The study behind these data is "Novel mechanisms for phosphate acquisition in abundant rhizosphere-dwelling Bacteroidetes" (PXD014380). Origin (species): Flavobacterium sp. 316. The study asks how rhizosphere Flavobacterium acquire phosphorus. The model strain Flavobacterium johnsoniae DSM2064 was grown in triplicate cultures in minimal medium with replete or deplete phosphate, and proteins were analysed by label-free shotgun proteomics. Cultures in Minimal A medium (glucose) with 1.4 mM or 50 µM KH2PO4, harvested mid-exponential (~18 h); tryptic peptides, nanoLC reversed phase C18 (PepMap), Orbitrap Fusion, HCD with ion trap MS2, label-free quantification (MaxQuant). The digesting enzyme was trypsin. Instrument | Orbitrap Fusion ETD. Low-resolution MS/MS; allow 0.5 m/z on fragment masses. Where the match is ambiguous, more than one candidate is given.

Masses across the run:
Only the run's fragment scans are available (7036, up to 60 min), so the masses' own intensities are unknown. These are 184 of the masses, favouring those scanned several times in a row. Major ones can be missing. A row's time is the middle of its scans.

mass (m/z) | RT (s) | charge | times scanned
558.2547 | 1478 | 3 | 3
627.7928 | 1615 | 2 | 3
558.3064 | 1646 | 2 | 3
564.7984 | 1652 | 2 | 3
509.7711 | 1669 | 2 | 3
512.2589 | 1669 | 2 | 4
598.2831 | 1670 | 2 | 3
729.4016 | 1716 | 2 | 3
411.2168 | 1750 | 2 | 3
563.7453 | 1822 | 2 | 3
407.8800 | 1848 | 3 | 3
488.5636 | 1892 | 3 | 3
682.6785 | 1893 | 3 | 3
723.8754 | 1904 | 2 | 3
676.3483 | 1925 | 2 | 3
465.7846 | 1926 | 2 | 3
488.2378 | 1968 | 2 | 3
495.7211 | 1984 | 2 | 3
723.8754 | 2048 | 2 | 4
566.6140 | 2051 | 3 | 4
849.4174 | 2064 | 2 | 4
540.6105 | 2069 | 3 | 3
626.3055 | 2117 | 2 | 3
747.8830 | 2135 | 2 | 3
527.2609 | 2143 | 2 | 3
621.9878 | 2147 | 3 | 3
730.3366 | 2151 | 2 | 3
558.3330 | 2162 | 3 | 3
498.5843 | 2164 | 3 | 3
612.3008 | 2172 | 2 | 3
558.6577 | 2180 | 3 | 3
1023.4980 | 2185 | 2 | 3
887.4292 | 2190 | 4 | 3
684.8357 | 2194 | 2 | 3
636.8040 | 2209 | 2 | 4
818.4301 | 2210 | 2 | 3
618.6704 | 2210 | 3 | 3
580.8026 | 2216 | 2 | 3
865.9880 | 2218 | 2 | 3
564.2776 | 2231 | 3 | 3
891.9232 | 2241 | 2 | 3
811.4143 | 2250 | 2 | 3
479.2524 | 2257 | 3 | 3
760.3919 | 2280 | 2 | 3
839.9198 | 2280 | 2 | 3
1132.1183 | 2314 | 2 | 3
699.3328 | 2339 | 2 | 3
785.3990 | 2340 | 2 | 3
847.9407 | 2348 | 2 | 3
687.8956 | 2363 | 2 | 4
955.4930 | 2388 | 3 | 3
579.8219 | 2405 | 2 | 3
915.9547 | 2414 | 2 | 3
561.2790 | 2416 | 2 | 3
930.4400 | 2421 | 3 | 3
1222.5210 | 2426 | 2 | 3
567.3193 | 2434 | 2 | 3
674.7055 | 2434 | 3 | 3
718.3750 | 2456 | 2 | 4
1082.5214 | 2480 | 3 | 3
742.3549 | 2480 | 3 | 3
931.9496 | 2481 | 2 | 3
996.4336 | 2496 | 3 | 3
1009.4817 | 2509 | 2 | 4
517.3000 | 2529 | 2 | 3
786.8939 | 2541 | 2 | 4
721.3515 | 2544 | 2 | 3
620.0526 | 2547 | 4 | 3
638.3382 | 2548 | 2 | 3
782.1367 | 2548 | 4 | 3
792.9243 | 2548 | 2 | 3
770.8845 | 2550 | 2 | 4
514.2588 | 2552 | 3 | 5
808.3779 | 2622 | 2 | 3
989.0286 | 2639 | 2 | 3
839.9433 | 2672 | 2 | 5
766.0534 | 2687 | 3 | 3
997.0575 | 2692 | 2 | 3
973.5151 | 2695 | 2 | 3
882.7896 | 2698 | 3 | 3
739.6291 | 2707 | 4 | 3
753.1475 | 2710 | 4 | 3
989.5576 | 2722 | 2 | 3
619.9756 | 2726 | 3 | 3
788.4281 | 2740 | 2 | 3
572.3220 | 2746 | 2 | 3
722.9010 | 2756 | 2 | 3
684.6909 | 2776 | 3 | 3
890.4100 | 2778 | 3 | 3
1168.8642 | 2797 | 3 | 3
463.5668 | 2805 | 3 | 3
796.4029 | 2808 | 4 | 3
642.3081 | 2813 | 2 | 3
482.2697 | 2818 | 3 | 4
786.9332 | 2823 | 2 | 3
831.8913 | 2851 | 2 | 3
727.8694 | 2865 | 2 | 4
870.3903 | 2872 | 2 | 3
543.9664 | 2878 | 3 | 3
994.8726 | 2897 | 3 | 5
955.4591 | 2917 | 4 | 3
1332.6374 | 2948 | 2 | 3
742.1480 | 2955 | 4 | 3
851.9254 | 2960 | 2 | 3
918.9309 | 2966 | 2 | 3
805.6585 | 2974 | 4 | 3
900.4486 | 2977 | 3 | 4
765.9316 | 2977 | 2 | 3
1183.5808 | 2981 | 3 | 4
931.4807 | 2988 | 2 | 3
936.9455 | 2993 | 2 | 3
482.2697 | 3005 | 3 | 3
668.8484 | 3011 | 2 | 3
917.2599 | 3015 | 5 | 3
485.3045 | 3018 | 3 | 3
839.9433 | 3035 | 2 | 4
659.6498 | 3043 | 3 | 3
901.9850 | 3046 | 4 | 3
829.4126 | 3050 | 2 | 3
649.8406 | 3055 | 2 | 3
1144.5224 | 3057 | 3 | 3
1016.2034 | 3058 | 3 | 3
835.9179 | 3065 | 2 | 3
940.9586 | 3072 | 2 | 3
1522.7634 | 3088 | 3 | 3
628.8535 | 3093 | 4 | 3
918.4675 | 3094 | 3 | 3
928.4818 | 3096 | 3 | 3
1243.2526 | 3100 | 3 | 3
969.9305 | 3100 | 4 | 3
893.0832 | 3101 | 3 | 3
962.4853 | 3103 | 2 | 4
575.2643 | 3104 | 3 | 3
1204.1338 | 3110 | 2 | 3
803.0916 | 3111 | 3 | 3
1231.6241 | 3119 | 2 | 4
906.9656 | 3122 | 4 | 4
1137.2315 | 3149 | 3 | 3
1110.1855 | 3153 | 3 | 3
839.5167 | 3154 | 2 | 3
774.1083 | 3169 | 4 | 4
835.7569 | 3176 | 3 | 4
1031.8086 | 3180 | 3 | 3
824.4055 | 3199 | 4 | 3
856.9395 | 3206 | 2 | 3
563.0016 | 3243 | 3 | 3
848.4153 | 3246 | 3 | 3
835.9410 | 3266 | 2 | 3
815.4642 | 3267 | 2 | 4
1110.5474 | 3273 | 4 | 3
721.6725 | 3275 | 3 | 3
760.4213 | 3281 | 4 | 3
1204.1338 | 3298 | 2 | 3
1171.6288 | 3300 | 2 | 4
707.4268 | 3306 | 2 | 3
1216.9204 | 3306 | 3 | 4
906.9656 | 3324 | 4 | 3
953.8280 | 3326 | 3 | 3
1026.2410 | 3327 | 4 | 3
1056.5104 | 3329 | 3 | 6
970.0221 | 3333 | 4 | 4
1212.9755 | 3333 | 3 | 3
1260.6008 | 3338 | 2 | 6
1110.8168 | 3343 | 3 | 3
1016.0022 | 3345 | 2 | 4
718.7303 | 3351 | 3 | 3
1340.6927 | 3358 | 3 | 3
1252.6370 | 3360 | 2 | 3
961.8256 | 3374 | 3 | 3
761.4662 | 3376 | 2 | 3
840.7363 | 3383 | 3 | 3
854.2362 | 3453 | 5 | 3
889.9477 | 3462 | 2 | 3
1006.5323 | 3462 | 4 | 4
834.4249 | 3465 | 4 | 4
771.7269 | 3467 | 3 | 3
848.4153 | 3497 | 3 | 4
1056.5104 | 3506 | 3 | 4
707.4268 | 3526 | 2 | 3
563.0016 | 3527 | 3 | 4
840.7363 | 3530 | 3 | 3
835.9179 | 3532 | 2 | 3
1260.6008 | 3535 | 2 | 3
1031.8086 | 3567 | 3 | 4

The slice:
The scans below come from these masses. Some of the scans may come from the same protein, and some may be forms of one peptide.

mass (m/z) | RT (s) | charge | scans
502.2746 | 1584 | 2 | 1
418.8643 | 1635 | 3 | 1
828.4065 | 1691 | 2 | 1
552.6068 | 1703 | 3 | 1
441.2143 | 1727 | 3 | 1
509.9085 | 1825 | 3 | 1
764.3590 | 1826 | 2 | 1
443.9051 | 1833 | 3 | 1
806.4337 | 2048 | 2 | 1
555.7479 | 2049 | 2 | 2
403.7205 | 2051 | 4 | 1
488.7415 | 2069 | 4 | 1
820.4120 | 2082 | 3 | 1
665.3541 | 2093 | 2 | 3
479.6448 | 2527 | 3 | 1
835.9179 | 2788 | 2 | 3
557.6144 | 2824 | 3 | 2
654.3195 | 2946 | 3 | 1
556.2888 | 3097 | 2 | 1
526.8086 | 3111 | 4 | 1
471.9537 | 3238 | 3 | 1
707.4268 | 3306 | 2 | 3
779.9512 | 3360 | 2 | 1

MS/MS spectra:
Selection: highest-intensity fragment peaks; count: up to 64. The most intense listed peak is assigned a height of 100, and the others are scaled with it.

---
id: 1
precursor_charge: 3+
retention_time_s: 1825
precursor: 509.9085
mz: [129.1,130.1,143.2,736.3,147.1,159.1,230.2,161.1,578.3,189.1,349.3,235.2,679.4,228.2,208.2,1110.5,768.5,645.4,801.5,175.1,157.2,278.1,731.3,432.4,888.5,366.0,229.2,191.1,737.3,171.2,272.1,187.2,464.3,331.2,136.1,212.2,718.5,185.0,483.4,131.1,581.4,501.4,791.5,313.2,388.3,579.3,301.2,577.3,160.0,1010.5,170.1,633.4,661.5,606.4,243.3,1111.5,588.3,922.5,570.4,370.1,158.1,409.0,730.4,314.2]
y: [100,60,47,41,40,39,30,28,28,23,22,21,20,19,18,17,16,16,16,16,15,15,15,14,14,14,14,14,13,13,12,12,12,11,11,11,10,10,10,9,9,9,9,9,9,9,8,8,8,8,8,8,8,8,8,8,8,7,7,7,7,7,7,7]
Fragment matches: 129.1 [y1-H2O], 736.3 [y7], 147.1 [y1], 159.1 [immonium W], 161.1 [a2], 578.3 [y5], 189.1 [b2], 349.3 [y3], 679.4 [y6], 1110.5 [y10], 175.1 [y3(2+)], 278.1 [y2], 737.3 [y7 13C], 171.2 [b2-H2O], 272.1 [b3-H2O], 464.3 [y4], 331.2 [y3-H2O], 581.4 [b11-H2O(2+)], 501.4 [b5-H2O], 579.3 [y5 13C], 661.5 [y12-H2O(2+)], 606.4 [b6], 1111.5 [y10 13C], 588.3 [b6-H2O], 922.5 [y8]
Sequence: STTKTSWGTNDAMK (99%)
Protein: Pregnancy-associated plasma protein-A (SAMN02927916_2599, A0ABY0LUV4, Flavobacterium anhuiense)

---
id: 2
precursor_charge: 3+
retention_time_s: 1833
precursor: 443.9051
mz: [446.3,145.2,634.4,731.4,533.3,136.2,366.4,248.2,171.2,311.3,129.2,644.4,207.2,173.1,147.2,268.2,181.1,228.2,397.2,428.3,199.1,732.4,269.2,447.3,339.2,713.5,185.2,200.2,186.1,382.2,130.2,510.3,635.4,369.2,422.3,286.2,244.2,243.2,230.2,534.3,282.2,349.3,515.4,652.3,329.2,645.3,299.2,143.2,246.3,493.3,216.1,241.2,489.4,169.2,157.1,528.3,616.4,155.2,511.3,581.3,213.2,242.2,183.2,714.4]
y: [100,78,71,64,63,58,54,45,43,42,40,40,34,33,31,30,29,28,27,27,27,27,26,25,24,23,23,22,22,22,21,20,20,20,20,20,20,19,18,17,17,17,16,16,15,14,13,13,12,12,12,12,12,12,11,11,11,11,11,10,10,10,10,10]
Fragment matches: 446.3 [y4], 145.2 [a2], 634.4 [y6], 731.4 [y7], 533.3 [y5], 366.4 [y7(2+)], 248.2 [y2], 129.2 [y1-H2O], 173.1 [b2], 147.2 [y1], 397.2 [b5-H2O], 428.3 [y4-H2O], 732.4 [y7 13C], 447.3 [y4 13C], 510.3 [b6-H2O], 635.4 [y6 13C], 230.2 [y2-H2O], 534.3 [y5 13C], 349.3 [y3], 515.4 [y11(2+) or y5-H2O], 528.3 [b6], 616.4 [y6-H2O], 581.3 [b7-H2O]
Sequence: TAQGGIAPTSPTTK (99%)
Protein: Pregnancy-associated plasma protein-A (SAMN02927916_2599, A0ABY0LUV4, Flavobacterium anhuiense)

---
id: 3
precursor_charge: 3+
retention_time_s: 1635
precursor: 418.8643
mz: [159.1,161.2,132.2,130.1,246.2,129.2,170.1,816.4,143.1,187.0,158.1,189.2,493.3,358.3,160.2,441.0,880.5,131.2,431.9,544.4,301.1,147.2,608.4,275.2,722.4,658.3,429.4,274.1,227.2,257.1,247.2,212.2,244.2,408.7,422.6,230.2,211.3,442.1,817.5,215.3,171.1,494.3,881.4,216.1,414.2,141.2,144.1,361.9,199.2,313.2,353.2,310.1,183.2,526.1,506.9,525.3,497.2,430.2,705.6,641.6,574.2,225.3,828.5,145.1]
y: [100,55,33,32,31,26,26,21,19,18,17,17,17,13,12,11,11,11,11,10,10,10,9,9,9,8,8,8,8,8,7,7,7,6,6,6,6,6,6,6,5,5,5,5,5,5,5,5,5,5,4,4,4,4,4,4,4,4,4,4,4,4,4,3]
Fragment matches: 159.1 [immonium W], 161.2 [a2], 130.1 [y1-NH3], 189.2 [b2], 493.3 [y4], 441.0 [y8(2+)], 880.5 [y8], 431.9 [y8-H2O(2+)], 147.2 [y1], 608.4 [y5], 275.2 [y2], 722.4 [y6], 494.3 [y4 13C], 881.4 [y8 13C], 414.2 [b4-H2O], 361.9 [y6(2+)]
Sequence: TSWGTNDAM(+15.99)KK (99%)
Protein: Pregnancy-associated plasma protein-A (SAMN02927916_2599, A0ABY0LUV4, Flavobacterium anhuiense)

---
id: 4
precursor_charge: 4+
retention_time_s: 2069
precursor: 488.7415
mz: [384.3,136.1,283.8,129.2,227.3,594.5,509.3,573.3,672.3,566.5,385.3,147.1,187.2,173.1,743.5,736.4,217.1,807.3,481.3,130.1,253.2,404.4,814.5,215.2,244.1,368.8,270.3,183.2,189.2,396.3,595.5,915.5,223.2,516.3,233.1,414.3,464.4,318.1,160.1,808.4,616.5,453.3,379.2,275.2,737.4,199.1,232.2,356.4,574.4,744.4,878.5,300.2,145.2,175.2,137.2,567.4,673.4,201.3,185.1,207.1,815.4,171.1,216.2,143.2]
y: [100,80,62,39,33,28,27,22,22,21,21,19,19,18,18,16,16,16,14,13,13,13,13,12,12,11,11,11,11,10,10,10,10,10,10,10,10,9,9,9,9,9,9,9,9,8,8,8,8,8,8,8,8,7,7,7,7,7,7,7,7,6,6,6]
Fragment matches: 384.3 [b3], 136.1 [immonium Y], 594.5 [b5], 573.3 [y5], 566.5 [a5], 385.3 [b3 13C], 736.4 [y6], 807.3 [y7], 481.3 [b4], 253.2 [b2-NH3], 404.4 [y7(2+)], 215.2 [y2-NH3], 368.8 [y6(2+)], 270.3 [b2], 595.5 [b5 13C], 516.3 [y4], 808.4 [y7 13C], 453.3 [a4], 379.2 [y3], 737.4 [y6 13C], 232.2 [y2], 574.4 [y5 13C], 878.5 [y8], 175.2 [y1]
Sequence: LRNPIYSETAAYGHM(+15.99)GR (99%)
Protein: S-adenosylmethionine synthase (metK, A0A444W366, Flavobacterium anhuiense)

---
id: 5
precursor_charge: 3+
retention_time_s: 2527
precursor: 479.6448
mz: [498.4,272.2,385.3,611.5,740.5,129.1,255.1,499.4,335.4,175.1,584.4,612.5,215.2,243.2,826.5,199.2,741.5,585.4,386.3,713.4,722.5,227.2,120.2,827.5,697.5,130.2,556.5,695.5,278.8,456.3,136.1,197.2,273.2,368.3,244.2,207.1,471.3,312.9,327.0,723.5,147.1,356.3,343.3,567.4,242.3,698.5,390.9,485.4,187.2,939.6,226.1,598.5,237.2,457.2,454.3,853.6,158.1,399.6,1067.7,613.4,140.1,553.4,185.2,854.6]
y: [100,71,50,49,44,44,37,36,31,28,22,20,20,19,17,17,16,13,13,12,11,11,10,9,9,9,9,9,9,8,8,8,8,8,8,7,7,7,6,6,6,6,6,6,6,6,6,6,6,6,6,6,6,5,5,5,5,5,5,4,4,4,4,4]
Fragment matches: 272.2 [y2], 255.1 [y2-NH3], 175.1 [y1], 242.3 [b2], 485.4 [b4], 158.1 [y1-NH3], 1067.7 [y9]
Sequence: IKKDIIEILVPR (95%)
Protein: a variant or close relative of S-adenosylmethionine synthase (metK, A0A444W366, Flavobacterium anhuiense)

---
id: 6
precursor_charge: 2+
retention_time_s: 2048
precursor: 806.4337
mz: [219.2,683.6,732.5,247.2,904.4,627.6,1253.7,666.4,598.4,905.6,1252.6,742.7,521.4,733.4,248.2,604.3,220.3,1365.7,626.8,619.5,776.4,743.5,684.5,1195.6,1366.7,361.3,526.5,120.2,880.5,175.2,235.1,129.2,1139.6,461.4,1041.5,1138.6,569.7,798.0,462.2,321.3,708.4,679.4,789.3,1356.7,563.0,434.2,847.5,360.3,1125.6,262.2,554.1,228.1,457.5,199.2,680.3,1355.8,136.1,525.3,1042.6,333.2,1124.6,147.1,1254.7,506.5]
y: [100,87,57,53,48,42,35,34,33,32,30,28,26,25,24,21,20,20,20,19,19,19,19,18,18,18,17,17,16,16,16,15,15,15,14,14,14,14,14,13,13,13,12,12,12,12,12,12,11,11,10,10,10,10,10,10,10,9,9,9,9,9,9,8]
Fragment matches: 219.2 [a2], 683.6 [y14(2+)], 732.5 [y7], 247.2 [b2], 904.4 [y9], 598.4 [y12(2+)], 905.6 [y9 13C], 1252.6 [y13], 521.4 [y10(2+)], 733.4 [y7 13C], 1365.7 [y14], 626.8 [y13(2+) or b13(2+)], 1195.6 [y12], 1366.7 [y14 13C], 880.5 [b9], 129.2 [y1-H2O], 1041.5 [y10], 1138.6 [y11], 569.7 [y11(2+)], 708.4 [b7], 847.5 [y8], 360.3 [y3 or b3], 1042.6 [y10 13C], 147.1 [y1]
Sequence: FVIGGPHGDTGLTGRK (99%)
Protein: S-adenosylmethionine synthase (metK, A0A444W366, Flavobacterium anhuiense)

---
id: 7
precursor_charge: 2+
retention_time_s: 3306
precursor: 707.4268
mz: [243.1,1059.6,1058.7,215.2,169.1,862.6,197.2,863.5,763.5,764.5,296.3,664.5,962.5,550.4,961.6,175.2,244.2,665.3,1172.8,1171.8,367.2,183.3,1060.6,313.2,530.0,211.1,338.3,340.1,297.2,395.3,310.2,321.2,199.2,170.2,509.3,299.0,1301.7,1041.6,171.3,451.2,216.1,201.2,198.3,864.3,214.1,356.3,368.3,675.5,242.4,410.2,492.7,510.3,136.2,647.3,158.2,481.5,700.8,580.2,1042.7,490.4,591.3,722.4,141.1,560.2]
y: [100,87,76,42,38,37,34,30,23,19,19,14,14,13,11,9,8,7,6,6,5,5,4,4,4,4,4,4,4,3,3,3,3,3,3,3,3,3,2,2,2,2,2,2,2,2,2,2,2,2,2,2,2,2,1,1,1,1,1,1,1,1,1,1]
Fragment matches: 243.1 [b2], 1059.6 [b10-NH3], 1058.7 [y9], 215.2 [a2], 862.6 [y7], 763.5 [y6], 664.5 [y5], 550.4 [y4], 961.6 [y8], 175.2 [y1], 665.3 [y5 13C], 1171.8 [y10], 1060.6 [b10-NH3 13C], 530.0 [y9(2+)], 321.2 [y2-NH3], 1041.6 [y9-NH3], 451.2 [y3], 356.3 [b3], 1042.7 [y9-NH3 13C]
Sequence: IEIPVVVNVLYR (99%)
Protein: Pregnancy-associated plasma protein-A (SAMN02927916_2599, A0ABY0LUV4, Flavobacterium anhuiense)

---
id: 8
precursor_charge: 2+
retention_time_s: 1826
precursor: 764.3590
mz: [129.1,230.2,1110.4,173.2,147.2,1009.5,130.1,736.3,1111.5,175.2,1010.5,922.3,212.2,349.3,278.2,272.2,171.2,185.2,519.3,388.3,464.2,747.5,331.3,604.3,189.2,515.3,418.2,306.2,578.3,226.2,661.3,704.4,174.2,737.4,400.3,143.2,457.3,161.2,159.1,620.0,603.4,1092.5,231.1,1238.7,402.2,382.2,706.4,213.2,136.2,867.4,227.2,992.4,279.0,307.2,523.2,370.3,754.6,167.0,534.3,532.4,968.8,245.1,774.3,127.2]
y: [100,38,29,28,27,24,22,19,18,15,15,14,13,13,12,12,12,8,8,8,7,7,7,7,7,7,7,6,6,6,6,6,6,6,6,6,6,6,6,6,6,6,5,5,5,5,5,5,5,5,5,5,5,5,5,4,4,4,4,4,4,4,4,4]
Same neutral mass as scan 1, in a different charge state and at about the same time. Recurring here: scan 1's b2, y1, y2, y3, y4, y7, y8 and y10.
Fragment matches: 129.1 [y1-H2O], 1110.4 [y10], 147.2 [y1], 1009.5 [y9], 736.3 [y7], 1111.5 [y10 13C], 1010.5 [y9 13C], 922.3 [y8], 349.3 [y3], 278.2 [y2], 272.2 [b3-H2O], 171.2 [b2-H2O], 519.3 [b5], 464.2 [y4], 331.3 [y3-H2O], 189.2 [b2], 418.2 [b4], 737.4 [y7 13C], 400.3 [b4-H2O], 161.2 [a2], 159.1 [immonium W], 620.0 [y11(2+)], 1092.5 [y10-H2O], 1238.7 [y11], 992.4 [y9-NH3], 774.3 [b7-H2O]
Sequence: STTKTSWGTNDAMK (99%)
Protein: Pregnancy-associated plasma protein-A (SAMN02927916_2599, A0ABY0LUV4, Flavobacterium anhuiense)

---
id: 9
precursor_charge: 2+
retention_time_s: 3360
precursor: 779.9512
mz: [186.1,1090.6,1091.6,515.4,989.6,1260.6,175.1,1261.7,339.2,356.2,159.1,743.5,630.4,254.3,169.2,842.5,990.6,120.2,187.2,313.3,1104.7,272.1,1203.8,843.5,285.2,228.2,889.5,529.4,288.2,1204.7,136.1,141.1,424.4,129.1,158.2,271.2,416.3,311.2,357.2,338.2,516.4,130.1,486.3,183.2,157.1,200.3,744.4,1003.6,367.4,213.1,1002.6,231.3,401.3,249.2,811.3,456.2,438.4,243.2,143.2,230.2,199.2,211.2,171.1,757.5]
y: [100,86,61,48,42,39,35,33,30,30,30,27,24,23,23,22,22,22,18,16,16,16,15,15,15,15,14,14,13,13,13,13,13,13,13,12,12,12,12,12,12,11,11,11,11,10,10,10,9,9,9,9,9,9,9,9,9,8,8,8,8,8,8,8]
Fragment matches: 186.1 [b2], 1090.6 [y9], 1091.6 [y9 13C], 515.4 [y4], 989.6 [y8], 1260.6 [y11], 175.1 [y1], 1261.7 [y11 13C], 339.2 [b4-NH3], 356.2 [b4], 743.5 [y6], 630.4 [y5], 169.2 [b2-NH3], 842.5 [y7], 990.6 [y8 13C], 120.2 [immonium F], 1203.8 [y10], 843.5 [y7 13C], 288.2 [y2], 1204.7 [y10 13C], 158.2 [a2 or y1-NH3], 271.2 [a3 or y2-NH3], 338.2 [b4-H2O], 516.4 [y4 13C], 157.1 [y1-H2O], 744.4 [y6 13C]
Sequence: ANIGITFVLDQVIR (99%)
Protein: Pregnancy-associated plasma protein-A (SAMN02927916_2599, A0ABY0LUV4, Flavobacterium anhuiense)

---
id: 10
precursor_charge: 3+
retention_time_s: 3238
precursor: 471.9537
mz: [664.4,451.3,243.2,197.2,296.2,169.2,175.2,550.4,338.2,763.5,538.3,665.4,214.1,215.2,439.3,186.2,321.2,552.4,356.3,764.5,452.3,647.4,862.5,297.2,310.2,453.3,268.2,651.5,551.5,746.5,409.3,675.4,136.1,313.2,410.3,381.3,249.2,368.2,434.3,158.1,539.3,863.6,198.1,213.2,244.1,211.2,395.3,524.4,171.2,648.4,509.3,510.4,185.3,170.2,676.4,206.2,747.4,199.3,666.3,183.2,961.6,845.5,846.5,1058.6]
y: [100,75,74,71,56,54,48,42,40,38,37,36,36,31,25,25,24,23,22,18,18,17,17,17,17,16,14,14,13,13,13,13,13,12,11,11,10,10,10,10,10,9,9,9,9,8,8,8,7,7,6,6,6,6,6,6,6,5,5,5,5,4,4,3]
Same neutral mass as scan 7, in a different charge state. The peaks in common include that scan's y1, y3, y4, y5, y6, y7, y8 and y9.
Fragment matches: 664.4 [y5], 451.3 [y3], 243.2 [b2], 175.2 [y1], 550.4 [y4], 338.2 [y2], 763.5 [y6], 665.4 [y5 13C], 321.2 [y2-NH3], 552.4 [b5], 356.3 [b3], 764.5 [y6 13C], 452.3 [y3 13C], 647.4 [y5-NH3], 862.5 [y7], 651.5 [b6], 551.5 [y4 13C], 746.5 [y6-NH3], 136.1 [immonium Y], 434.3 [y3-NH3], 158.1 [y1-NH3], 863.6 [y7 13C], 524.4 [a5], 648.4 [y5-NH3 13C], 747.4 [y6-NH3 13C], 961.6 [y8], 845.5 [y7-NH3], 1058.6 [y9]
Sequence: IEIPVVVNVLYR (99%)
Protein: Pregnancy-associated plasma protein-A (SAMN02927916_2599, A0ABY0LUV4, Flavobacterium anhuiense)

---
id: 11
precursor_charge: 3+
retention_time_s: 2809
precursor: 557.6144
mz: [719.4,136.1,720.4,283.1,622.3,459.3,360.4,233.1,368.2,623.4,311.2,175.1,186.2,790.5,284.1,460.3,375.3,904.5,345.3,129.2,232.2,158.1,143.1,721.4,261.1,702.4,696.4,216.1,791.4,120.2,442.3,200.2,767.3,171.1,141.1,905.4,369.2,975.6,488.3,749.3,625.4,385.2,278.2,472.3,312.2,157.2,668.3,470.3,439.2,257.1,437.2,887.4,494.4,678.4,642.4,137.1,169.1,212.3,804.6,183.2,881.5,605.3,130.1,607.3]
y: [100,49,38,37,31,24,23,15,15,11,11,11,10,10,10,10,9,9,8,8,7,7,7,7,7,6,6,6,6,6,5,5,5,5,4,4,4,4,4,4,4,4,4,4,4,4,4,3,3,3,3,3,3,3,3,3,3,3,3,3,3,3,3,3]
Fragment matches: 136.1 [immonium Y], 283.1 [a2], 459.3 [y4], 368.2 [b3], 311.2 [b2], 175.1 [y1], 460.3 [y4 13C], 345.3 [y3], 232.2 [y2], 158.1 [y1-NH3], 120.2 [immonium F], 369.2 [b3 13C], 625.4 [b6], 157.2 [y1-H2O]
Sequence: YFGLSGSANAPFNLGR (80%) or YFGLSGASNAPFNLGR (10%)
Protein: Pregnancy-associated plasma protein-A (SAMN02927916_2599, A0ABY0LUV4, Flavobacterium anhuiense), if the peptide is right

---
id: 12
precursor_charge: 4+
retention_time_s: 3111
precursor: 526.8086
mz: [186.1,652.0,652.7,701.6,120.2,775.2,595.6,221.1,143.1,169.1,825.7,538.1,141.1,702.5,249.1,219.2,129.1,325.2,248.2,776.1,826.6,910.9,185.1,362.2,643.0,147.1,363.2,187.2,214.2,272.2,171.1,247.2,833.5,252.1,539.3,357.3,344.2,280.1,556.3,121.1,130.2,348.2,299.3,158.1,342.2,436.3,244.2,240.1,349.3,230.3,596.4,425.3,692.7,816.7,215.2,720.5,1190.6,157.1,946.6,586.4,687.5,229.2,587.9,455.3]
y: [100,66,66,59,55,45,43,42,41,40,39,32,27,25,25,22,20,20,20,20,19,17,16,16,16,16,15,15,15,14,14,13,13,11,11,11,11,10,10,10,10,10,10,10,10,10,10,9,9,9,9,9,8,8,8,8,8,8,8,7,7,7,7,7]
Against scan 9, the neutral mass is about 545.32 Da heavier. Shared peaks include that scan's b2. Moved by the same mass: scan 9's y1 to 720.5 (y6 here), y2 to 833.5 (y7 here).
Fragment matches: 186.1 [b2], 120.2 [immonium F], 169.1 [b2-NH3], 129.1 [y1-H2O], 248.2 [y2], 147.1 [y1], 833.5 [y7], 299.3 [b3], 158.1 [a2], 436.3 [y4], 720.5 [y6]
Sequence: ANIGITFVLDQVIRKSTTK (99%)
Protein: Pregnancy-associated plasma protein-A (SAMN02927916_2599, A0ABY0LUV4, Flavobacterium anhuiense)

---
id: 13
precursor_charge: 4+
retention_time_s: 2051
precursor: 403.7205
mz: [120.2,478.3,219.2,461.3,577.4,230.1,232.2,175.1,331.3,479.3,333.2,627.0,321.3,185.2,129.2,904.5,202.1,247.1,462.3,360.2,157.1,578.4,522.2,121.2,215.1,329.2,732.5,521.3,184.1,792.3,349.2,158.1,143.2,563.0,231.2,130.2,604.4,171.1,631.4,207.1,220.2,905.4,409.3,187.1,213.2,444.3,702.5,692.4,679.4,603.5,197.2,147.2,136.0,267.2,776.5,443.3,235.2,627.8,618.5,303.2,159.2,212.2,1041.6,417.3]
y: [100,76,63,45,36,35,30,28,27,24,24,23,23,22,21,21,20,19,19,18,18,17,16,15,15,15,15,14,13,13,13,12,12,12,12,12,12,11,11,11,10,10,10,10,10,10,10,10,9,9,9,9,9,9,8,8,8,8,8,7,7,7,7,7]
Same neutral mass as scan 6, in a different charge state and at about the same time. Recurring here: that scan's b2, y1, y7, y9, y10 and y10(2+).
Fragment matches: 120.2 [immonium F], 219.2 [a2], 461.3 [y4], 627.0 [y13(2+) or b13(2+)], 904.5 [y9], 247.1 [b2], 462.3 [y4 13C], 360.2 [y3 or b3], 732.5 [y7], 521.3 [y10(2+)], 631.4 [y6], 905.4 [y9 13C], 147.2 [y1], 443.3 [y4-H2O], 303.2 [y2], 1041.6 [y10], 417.3 [b4]
Sequence: FVIGGPHGDTGLTGRK (99%)
Protein: S-adenosylmethionine synthase (metK, A0A444W366, Flavobacterium anhuiense)

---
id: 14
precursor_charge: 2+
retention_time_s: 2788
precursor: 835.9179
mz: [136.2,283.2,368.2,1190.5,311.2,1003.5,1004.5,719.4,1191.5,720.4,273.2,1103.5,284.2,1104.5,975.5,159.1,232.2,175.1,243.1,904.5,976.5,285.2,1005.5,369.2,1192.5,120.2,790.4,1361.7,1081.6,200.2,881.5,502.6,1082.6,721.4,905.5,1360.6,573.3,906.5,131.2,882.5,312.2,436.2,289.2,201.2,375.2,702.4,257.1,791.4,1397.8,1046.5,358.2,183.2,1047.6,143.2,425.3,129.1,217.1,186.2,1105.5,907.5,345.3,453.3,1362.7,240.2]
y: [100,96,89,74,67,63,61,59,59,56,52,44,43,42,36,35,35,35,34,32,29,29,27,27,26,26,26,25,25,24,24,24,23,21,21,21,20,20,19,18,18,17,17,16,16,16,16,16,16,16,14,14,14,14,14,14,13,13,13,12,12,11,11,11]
Fragment matches: 283.2 [a2], 368.2 [b3], 1190.5 [y12], 311.2 [b2], 1191.5 [y12 13C], 1103.5 [y11], 232.2 [y2], 175.1 [y1], 369.2 [b3 13C], 120.2 [immonium F], 1360.6 [y14], 1046.5 [y10], 345.3 [y3], 453.3 [a4]
Sequence: YFGLSGSANAPFNLGR (98%)
Protein: Pregnancy-associated plasma protein-A (SAMN02927916_2599, A0ABY0LUV4, Flavobacterium anhuiense)

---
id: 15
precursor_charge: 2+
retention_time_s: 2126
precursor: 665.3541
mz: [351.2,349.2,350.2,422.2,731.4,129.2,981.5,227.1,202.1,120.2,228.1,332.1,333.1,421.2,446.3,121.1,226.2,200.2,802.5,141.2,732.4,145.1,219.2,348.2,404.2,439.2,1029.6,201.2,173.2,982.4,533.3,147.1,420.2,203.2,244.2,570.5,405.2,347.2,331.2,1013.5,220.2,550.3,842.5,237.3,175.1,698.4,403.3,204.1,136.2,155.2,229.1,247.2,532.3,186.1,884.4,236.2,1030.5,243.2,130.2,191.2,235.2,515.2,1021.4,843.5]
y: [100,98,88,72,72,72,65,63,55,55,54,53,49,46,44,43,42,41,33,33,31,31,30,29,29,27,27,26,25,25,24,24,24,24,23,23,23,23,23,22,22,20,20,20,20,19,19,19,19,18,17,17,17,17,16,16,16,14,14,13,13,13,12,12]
The same neutral mass as scan 2, at another charge, but 5 min later. The peaks in common include that scan's b2, y1, y3, y4, y5 and y7.
Fragment matches: 349.2 [y3], 731.4 [y7], 129.2 [y1-H2O], 981.5 [b11], 446.3 [y4], 802.5 [y8], 732.4 [y7 13C], 145.1 [a2], 1029.6 [y11], 173.2 [b2], 982.4 [b11 13C], 533.3 [y5], 147.1 [y1], 331.2 [y3-H2O], 155.2 [b2-H2O], 884.4 [b10], 1030.5 [y11 13C]
Sequence: TAQGGIAPTSPTTK (99%)
Protein: Pregnancy-associated plasma protein-A (SAMN02927916_2599, A0ABY0LUV4, Flavobacterium anhuiense)

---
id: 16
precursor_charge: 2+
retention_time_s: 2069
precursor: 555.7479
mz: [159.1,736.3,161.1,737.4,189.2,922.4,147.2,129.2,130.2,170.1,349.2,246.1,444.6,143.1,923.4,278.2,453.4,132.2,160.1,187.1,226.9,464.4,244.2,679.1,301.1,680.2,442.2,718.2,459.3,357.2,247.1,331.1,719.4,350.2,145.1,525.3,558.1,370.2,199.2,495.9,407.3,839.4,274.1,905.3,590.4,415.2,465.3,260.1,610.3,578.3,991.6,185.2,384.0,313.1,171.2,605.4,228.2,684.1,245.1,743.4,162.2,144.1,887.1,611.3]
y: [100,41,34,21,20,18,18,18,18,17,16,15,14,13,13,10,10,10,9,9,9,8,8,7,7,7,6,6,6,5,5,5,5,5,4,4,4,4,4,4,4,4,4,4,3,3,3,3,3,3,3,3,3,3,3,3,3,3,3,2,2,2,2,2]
Compared with scan 8, the neutral mass is about 417.22 Da lighter. The peaks in common include scan 8's y1, y2, y3, y4, y7 and y8.
Fragment matches: 159.1 [immonium W], 736.3 [y7], 161.1 [a2], 737.4 [y7 13C], 189.2 [b2], 922.4 [y8], 147.2 [y1], 129.2 [y1-H2O], 349.2 [y3], 923.4 [y8 13C], 278.2 [y2], 464.4 [y4], 357.2 [b3-H2O], 350.2 [y3 13C], 465.3 [y4 13C], 260.1 [y2-H2O], 578.3 [y5], 991.6 [y9-H2O]
Sequence: TSWGTNDAMK (99%)
Protein: Pregnancy-associated plasma protein-A (SAMN02927916_2599, A0ABY0LUV4, Flavobacterium anhuiense)

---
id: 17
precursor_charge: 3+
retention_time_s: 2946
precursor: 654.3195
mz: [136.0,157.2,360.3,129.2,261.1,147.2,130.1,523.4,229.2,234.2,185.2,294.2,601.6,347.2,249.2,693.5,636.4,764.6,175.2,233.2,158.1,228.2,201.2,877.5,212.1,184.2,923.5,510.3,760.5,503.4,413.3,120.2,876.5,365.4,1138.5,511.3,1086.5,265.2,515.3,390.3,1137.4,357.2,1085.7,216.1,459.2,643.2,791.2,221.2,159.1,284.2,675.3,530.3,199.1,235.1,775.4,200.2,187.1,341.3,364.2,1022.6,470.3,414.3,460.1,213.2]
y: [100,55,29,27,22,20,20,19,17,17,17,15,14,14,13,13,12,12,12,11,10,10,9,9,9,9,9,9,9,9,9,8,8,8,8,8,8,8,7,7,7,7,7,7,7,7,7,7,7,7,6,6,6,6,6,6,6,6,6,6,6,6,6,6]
Fragment matches: 136.0 [immonium Y], 157.2 [a2], 129.2 [y1-H2O], 147.2 [y1], 234.2 [y2], 185.2 [b2], 601.6 [b10(2+)], 347.2 [y3], 693.5 [y11(2+)], 510.3 [y4], 760.5 [y6], 413.3 [b4], 120.2 [immonium F], 1086.5 [b9], 1137.4 [y9], 216.1 [y2-H2O], 643.2 [y10(2+)], 1022.6 [y8], 470.3 [b8(2+)]
Sequence: ALNNYTFDFDHIYLSK (99%)
Protein: PKD domain-containing protein (SAMN02927916_3790, A0ABY0M0J6, Flavobacterium anhuiense)

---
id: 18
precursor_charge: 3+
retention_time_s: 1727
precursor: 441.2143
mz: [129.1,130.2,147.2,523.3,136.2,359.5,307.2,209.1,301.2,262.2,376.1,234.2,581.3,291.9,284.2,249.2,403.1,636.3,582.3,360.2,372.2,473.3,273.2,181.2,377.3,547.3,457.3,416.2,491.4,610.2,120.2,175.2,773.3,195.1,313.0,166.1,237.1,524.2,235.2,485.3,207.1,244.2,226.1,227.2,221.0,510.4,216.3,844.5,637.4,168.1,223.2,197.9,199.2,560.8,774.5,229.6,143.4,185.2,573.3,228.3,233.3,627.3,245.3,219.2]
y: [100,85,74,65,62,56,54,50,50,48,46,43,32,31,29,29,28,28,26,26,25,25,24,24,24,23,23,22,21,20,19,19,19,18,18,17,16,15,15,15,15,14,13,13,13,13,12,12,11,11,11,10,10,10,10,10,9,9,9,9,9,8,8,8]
Fragment matches: 129.1 [y1-H2O], 147.2 [y1], 523.3 [y4], 262.2 [y2], 376.1 [y3], 636.3 [y5], 491.4 [y8(2+)], 120.2 [immonium F], 195.1 [b2-NH3], 524.2 [y4 13C], 244.2 [y2-H2O], 844.5 [y7], 637.4 [y5 13C]
Sequence: NPEHAHLFNDK (99%)
Protein: S-adenosylmethionine synthase (metK, A0A444W366, Flavobacterium anhuiense)

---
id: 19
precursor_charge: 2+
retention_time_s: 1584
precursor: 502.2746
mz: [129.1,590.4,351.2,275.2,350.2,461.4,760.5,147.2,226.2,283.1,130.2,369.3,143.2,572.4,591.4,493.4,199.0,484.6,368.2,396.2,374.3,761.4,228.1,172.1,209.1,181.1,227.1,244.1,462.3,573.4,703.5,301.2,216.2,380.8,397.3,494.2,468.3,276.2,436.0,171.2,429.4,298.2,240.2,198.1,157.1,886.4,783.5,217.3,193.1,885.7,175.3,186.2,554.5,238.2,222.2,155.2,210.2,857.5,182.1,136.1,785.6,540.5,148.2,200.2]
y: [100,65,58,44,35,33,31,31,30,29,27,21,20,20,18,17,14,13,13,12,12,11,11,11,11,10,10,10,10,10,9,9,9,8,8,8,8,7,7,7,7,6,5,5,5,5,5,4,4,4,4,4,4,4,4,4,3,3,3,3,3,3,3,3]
Fragment matches: 129.1 [y1-H2O], 590.4 [y5], 275.2 [y2], 461.4 [y4], 760.5 [y7], 147.2 [y1], 226.2 [b2-H2O], 283.1 [b3-H2O], 572.4 [y5-H2O], 591.4 [y5 13C], 493.4 [p-H2O(2+)], 396.2 [b4-H2O], 374.3 [y3], 761.4 [y7 13C], 244.1 [b2], 462.3 [y4 13C], 703.5 [y6], 301.2 [b3], 216.2 [a2], 380.8 [y7(2+)]
Sequence: ENGIESVKK (99%)
Protein: DUF1508 domain containing protein (NU08_3396, A0A444VV93, Flavobacterium anhuiense)

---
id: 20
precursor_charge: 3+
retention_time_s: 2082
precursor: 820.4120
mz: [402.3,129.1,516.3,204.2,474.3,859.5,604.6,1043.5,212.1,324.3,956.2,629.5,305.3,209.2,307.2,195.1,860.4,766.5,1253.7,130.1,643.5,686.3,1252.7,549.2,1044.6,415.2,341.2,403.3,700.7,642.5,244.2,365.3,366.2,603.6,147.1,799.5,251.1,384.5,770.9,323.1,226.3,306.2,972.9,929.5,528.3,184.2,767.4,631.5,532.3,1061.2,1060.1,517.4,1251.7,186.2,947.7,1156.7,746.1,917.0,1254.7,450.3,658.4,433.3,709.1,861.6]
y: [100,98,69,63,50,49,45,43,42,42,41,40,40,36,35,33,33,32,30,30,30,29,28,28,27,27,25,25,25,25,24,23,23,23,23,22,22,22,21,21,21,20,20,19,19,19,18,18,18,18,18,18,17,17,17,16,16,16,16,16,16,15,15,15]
Fragment matches: 402.3 [y4], 129.1 [y1-H2O], 516.3 [y5], 204.2 [y2], 1043.5 [y9], 212.1 [b2], 956.2 [y16(2+)], 629.5 [y6], 305.3 [y3], 195.1 [b2-NH3], 766.5 [y7], 686.3 [b6], 549.2 [b5], 1044.6 [y9 13C], 341.2 [b3], 403.3 [y4 13C], 700.7 [y12(2+)], 147.1 [y1], 799.5 [b7], 323.1 [b3-H2O], 972.9 [b16(2+)], 929.5 [y8], 184.2 [a2], 767.4 [y7 13C], 532.3 [b5-NH3], 1060.1 [y18(2+)], 517.4 [y5 13C], 186.2 [y2-H2O], 1156.7 [y10], 450.3 [a4], 658.4 [a6], 709.1 [b12(2+)]
Sequence: NPEHAHLFNDKINYHINPTGK (99%)
Protein: S-adenosylmethionine synthase (metK, A0A444W366, Flavobacterium anhuiense)

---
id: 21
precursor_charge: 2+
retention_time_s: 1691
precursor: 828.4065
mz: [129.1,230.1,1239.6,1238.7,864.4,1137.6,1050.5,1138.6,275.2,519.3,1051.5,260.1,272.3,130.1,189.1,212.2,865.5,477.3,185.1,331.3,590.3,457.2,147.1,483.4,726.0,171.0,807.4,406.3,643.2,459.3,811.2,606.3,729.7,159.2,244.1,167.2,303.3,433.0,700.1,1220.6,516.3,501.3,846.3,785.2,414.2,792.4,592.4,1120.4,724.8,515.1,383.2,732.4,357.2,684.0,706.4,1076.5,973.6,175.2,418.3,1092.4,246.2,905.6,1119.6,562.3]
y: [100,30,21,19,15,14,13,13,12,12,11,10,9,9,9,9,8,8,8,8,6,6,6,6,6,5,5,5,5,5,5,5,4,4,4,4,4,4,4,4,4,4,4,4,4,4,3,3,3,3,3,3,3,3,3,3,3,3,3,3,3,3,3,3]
Against scan 1, this peptide measures about 128.09 Da heavier. The peaks in common include scan 1's b2, b6 and y1. Shifted by that mass: that scan's y2 to 406.3 (y3 here), y3 to 477.3 (y4 here), y4 to 592.4 (y5 here), y5 to 706.4 (y6 here), y6 to 807.4 (y7 here).
Fragment matches: 129.1 [y1-H2O], 230.1 [y4-H2O(2+)], 1238.7 [y11], 864.4 [y8], 1137.6 [y10], 1050.5 [y9], 1138.6 [y10 13C], 275.2 [y2], 519.3 [b5], 1051.5 [y9 13C], 272.3 [b3-H2O], 189.1 [b2], 865.5 [y8 13C], 477.3 [y4], 147.1 [y1], 807.4 [y7], 406.3 [y3], 459.3 [y4-H2O], 606.3 [b6], 159.2 [immonium W], 1220.6 [y11-H2O], 501.3 [b5-H2O], 792.4 [b7], 592.4 [y5], 1120.4 [y10-NH3], 684.0 [y12(2+)], 706.4 [y6], 418.3 [b4], 1119.6 [y10-H2O]
Sequence: STTKTSWGTNDAMKK (99%)
Protein: Pregnancy-associated plasma protein-A (SAMN02927916_2599, A0ABY0LUV4, Flavobacterium anhuiense)

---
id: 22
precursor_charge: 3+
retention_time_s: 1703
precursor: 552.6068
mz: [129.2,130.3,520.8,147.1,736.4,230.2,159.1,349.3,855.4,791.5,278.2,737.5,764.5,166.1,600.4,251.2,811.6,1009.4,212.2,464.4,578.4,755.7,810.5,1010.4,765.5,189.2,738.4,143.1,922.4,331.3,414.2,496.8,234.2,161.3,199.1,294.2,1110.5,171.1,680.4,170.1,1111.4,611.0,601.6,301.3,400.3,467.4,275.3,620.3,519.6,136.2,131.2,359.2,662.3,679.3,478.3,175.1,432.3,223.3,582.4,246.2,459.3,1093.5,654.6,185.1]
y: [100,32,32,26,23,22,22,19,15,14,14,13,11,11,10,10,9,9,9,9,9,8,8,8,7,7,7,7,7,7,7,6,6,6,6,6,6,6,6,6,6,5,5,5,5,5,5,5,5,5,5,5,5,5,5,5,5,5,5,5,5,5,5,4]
Compared with scan 1, the neutral mass is about 128.09 Da heavier. Shared peaks include that scan's y3, y3(2+), y4, y5, y6, y7, y8 and y10.
Fragment matches: 129.2 [y1-H2O], 147.1 [y1], 736.4 [y7], 159.1 [immonium W], 349.3 [y3], 278.2 [y2], 737.5 [y7 13C], 764.5 [y14(2+)], 1009.4 [y9], 464.4 [y4], 578.4 [y5], 755.7 [b14(2+) or y14-H2O(2+)], 922.4 [y8], 199.1 [b2-NH3], 1110.5 [y10], 400.3 [b4-H2O], 679.3 [y6], 175.1 [y3(2+)], 1093.5 [y10-NH3]
Sequence: KSTTKTSWGTNDAMK (99%)
Protein: Pregnancy-associated plasma protein-A (SAMN02927916_2599, A0ABY0LUV4, Flavobacterium anhuiense)

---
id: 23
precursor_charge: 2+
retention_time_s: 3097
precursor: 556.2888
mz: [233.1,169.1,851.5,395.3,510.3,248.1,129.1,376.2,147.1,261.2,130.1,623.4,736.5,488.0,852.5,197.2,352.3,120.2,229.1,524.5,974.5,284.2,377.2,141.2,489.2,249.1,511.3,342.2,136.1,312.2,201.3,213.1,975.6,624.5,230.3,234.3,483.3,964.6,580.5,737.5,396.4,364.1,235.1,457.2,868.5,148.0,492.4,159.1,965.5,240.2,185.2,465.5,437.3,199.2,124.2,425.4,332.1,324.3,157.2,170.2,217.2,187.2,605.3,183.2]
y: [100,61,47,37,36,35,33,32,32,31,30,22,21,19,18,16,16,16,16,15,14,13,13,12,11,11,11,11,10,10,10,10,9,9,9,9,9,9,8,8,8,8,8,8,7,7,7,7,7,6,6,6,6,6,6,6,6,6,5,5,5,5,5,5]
Fragment matches: 233.1 [a2], 851.5 [y7], 395.3 [y3], 510.3 [y4], 248.1 [y2], 129.1 [y1-H2O], 376.2 [b3], 147.1 [y1], 261.2 [b2], 623.4 [y5], 736.5 [y6], 852.5 [y7 13C], 120.2 [immonium F], 489.2 [b4], 511.3 [y4 13C], 312.2 [y5(2+)], 624.5 [y5 13C], 964.6 [y8], 737.5 [y6 13C], 396.4 [y3 13C], 492.4 [y4-H2O], 965.5 [b8], 605.3 [y5-H2O]
Sequence: M(+15.99)LDLLDFTK (85%) or M(+15.99)IDLLDFTK (10%)
Protein: Muramoyltetrapeptide carboxypeptidase (SAMN02927916_0719, A0ABY0LB46, Flavobacterium anhuiense)

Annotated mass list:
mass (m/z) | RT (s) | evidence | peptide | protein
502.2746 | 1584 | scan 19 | ENGIESVKK | DUF1508 domain containing protein (A0A444VV93)
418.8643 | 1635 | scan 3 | TSWGTNDAM(+15.99)KK | Pregnancy-associated plasma protein-A (A0ABY0LUV4)
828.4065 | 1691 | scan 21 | STTKTSWGTNDAMKK | Pregnancy-associated plasma protein-A (A0ABY0LUV4)
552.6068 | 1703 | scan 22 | KSTTKTSWGTNDAMK | Pregnancy-associated plasma protein-A (A0ABY0LUV4)
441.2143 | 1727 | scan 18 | NPEHAHLFNDK | metK
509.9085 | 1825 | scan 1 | STTKTSWGTNDAMK | Pregnancy-associated plasma protein-A (A0ABY0LUV4)
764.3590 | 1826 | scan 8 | STTKTSWGTNDAMK | Pregnancy-associated plasma protein-A (A0ABY0LUV4)
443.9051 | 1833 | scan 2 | TAQGGIAPTSPTTK | Pregnancy-associated plasma protein-A (A0ABY0LUV4)
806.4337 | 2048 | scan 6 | FVIGGPHGDTGLTGRK | metK
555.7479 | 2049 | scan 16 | TSWGTNDAMK | Pregnancy-associated plasma protein-A (A0ABY0LUV4)
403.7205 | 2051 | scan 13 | FVIGGPHGDTGLTGRK | metK
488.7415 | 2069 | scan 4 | LRNPIYSETAAYGHM(+15.99)GR | metK
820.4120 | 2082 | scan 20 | NPEHAHLFNDKINYHINPTGK | metK
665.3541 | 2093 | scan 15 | TAQGGIAPTSPTTK | Pregnancy-associated plasma protein-A (A0ABY0LUV4)
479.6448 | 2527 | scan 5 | IKKDIIEILVPR | a variant or close relative of metK
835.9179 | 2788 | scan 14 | YFGLSGSANAPFNLGR | Pregnancy-associated plasma protein-A (A0ABY0LUV4)
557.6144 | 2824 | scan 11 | YFGLSGSANAPFNLGR (uncertain) | Pregnancy-associated plasma protein-A (A0ABY0LUV4), if the peptide is right
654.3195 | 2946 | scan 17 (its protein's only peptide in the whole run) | ALNNYTFDFDHIYLSK | PKD domain-containing protein (A0ABY0M0J6) (rests on one peptide)
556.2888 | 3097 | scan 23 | M(+15.99)LDLLDFTK | Muramoyltetrapeptide carboxypeptidase (A0ABY0LB46)
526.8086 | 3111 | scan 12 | ANIGITFVLDQVIRKSTTK | Pregnancy-associated plasma protein-A (A0ABY0LUV4)
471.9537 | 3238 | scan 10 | IEIPVVVNVLYR | Pregnancy-associated plasma protein-A (A0ABY0LUV4)
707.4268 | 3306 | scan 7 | IEIPVVVNVLYR | Pregnancy-associated plasma protein-A (A0ABY0LUV4)
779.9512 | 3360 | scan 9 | ANIGITFVLDQVIR | Pregnancy-associated plasma protein-A (A0ABY0LUV4)

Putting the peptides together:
- Scans 1, 2, 3, 7, 8, 9, 10, 12, 14, 15, 16, 21 and 22: 10 peptides of Pregnancy-associated plasma protein-A (SAMN02927916_2599, A0ABY0LUV4, Flavobacterium anhuiense). These scans cover residues 81-92, 133-176 and 210-225 of its 320 residues. Scan 11 may belong here too.
- Scans 4, 5, 6, 13, 18 and 20: 5 peptides of S-adenosylmethionine synthase (metK, A0A444W366, Flavobacterium anhuiense) or of its close relatives.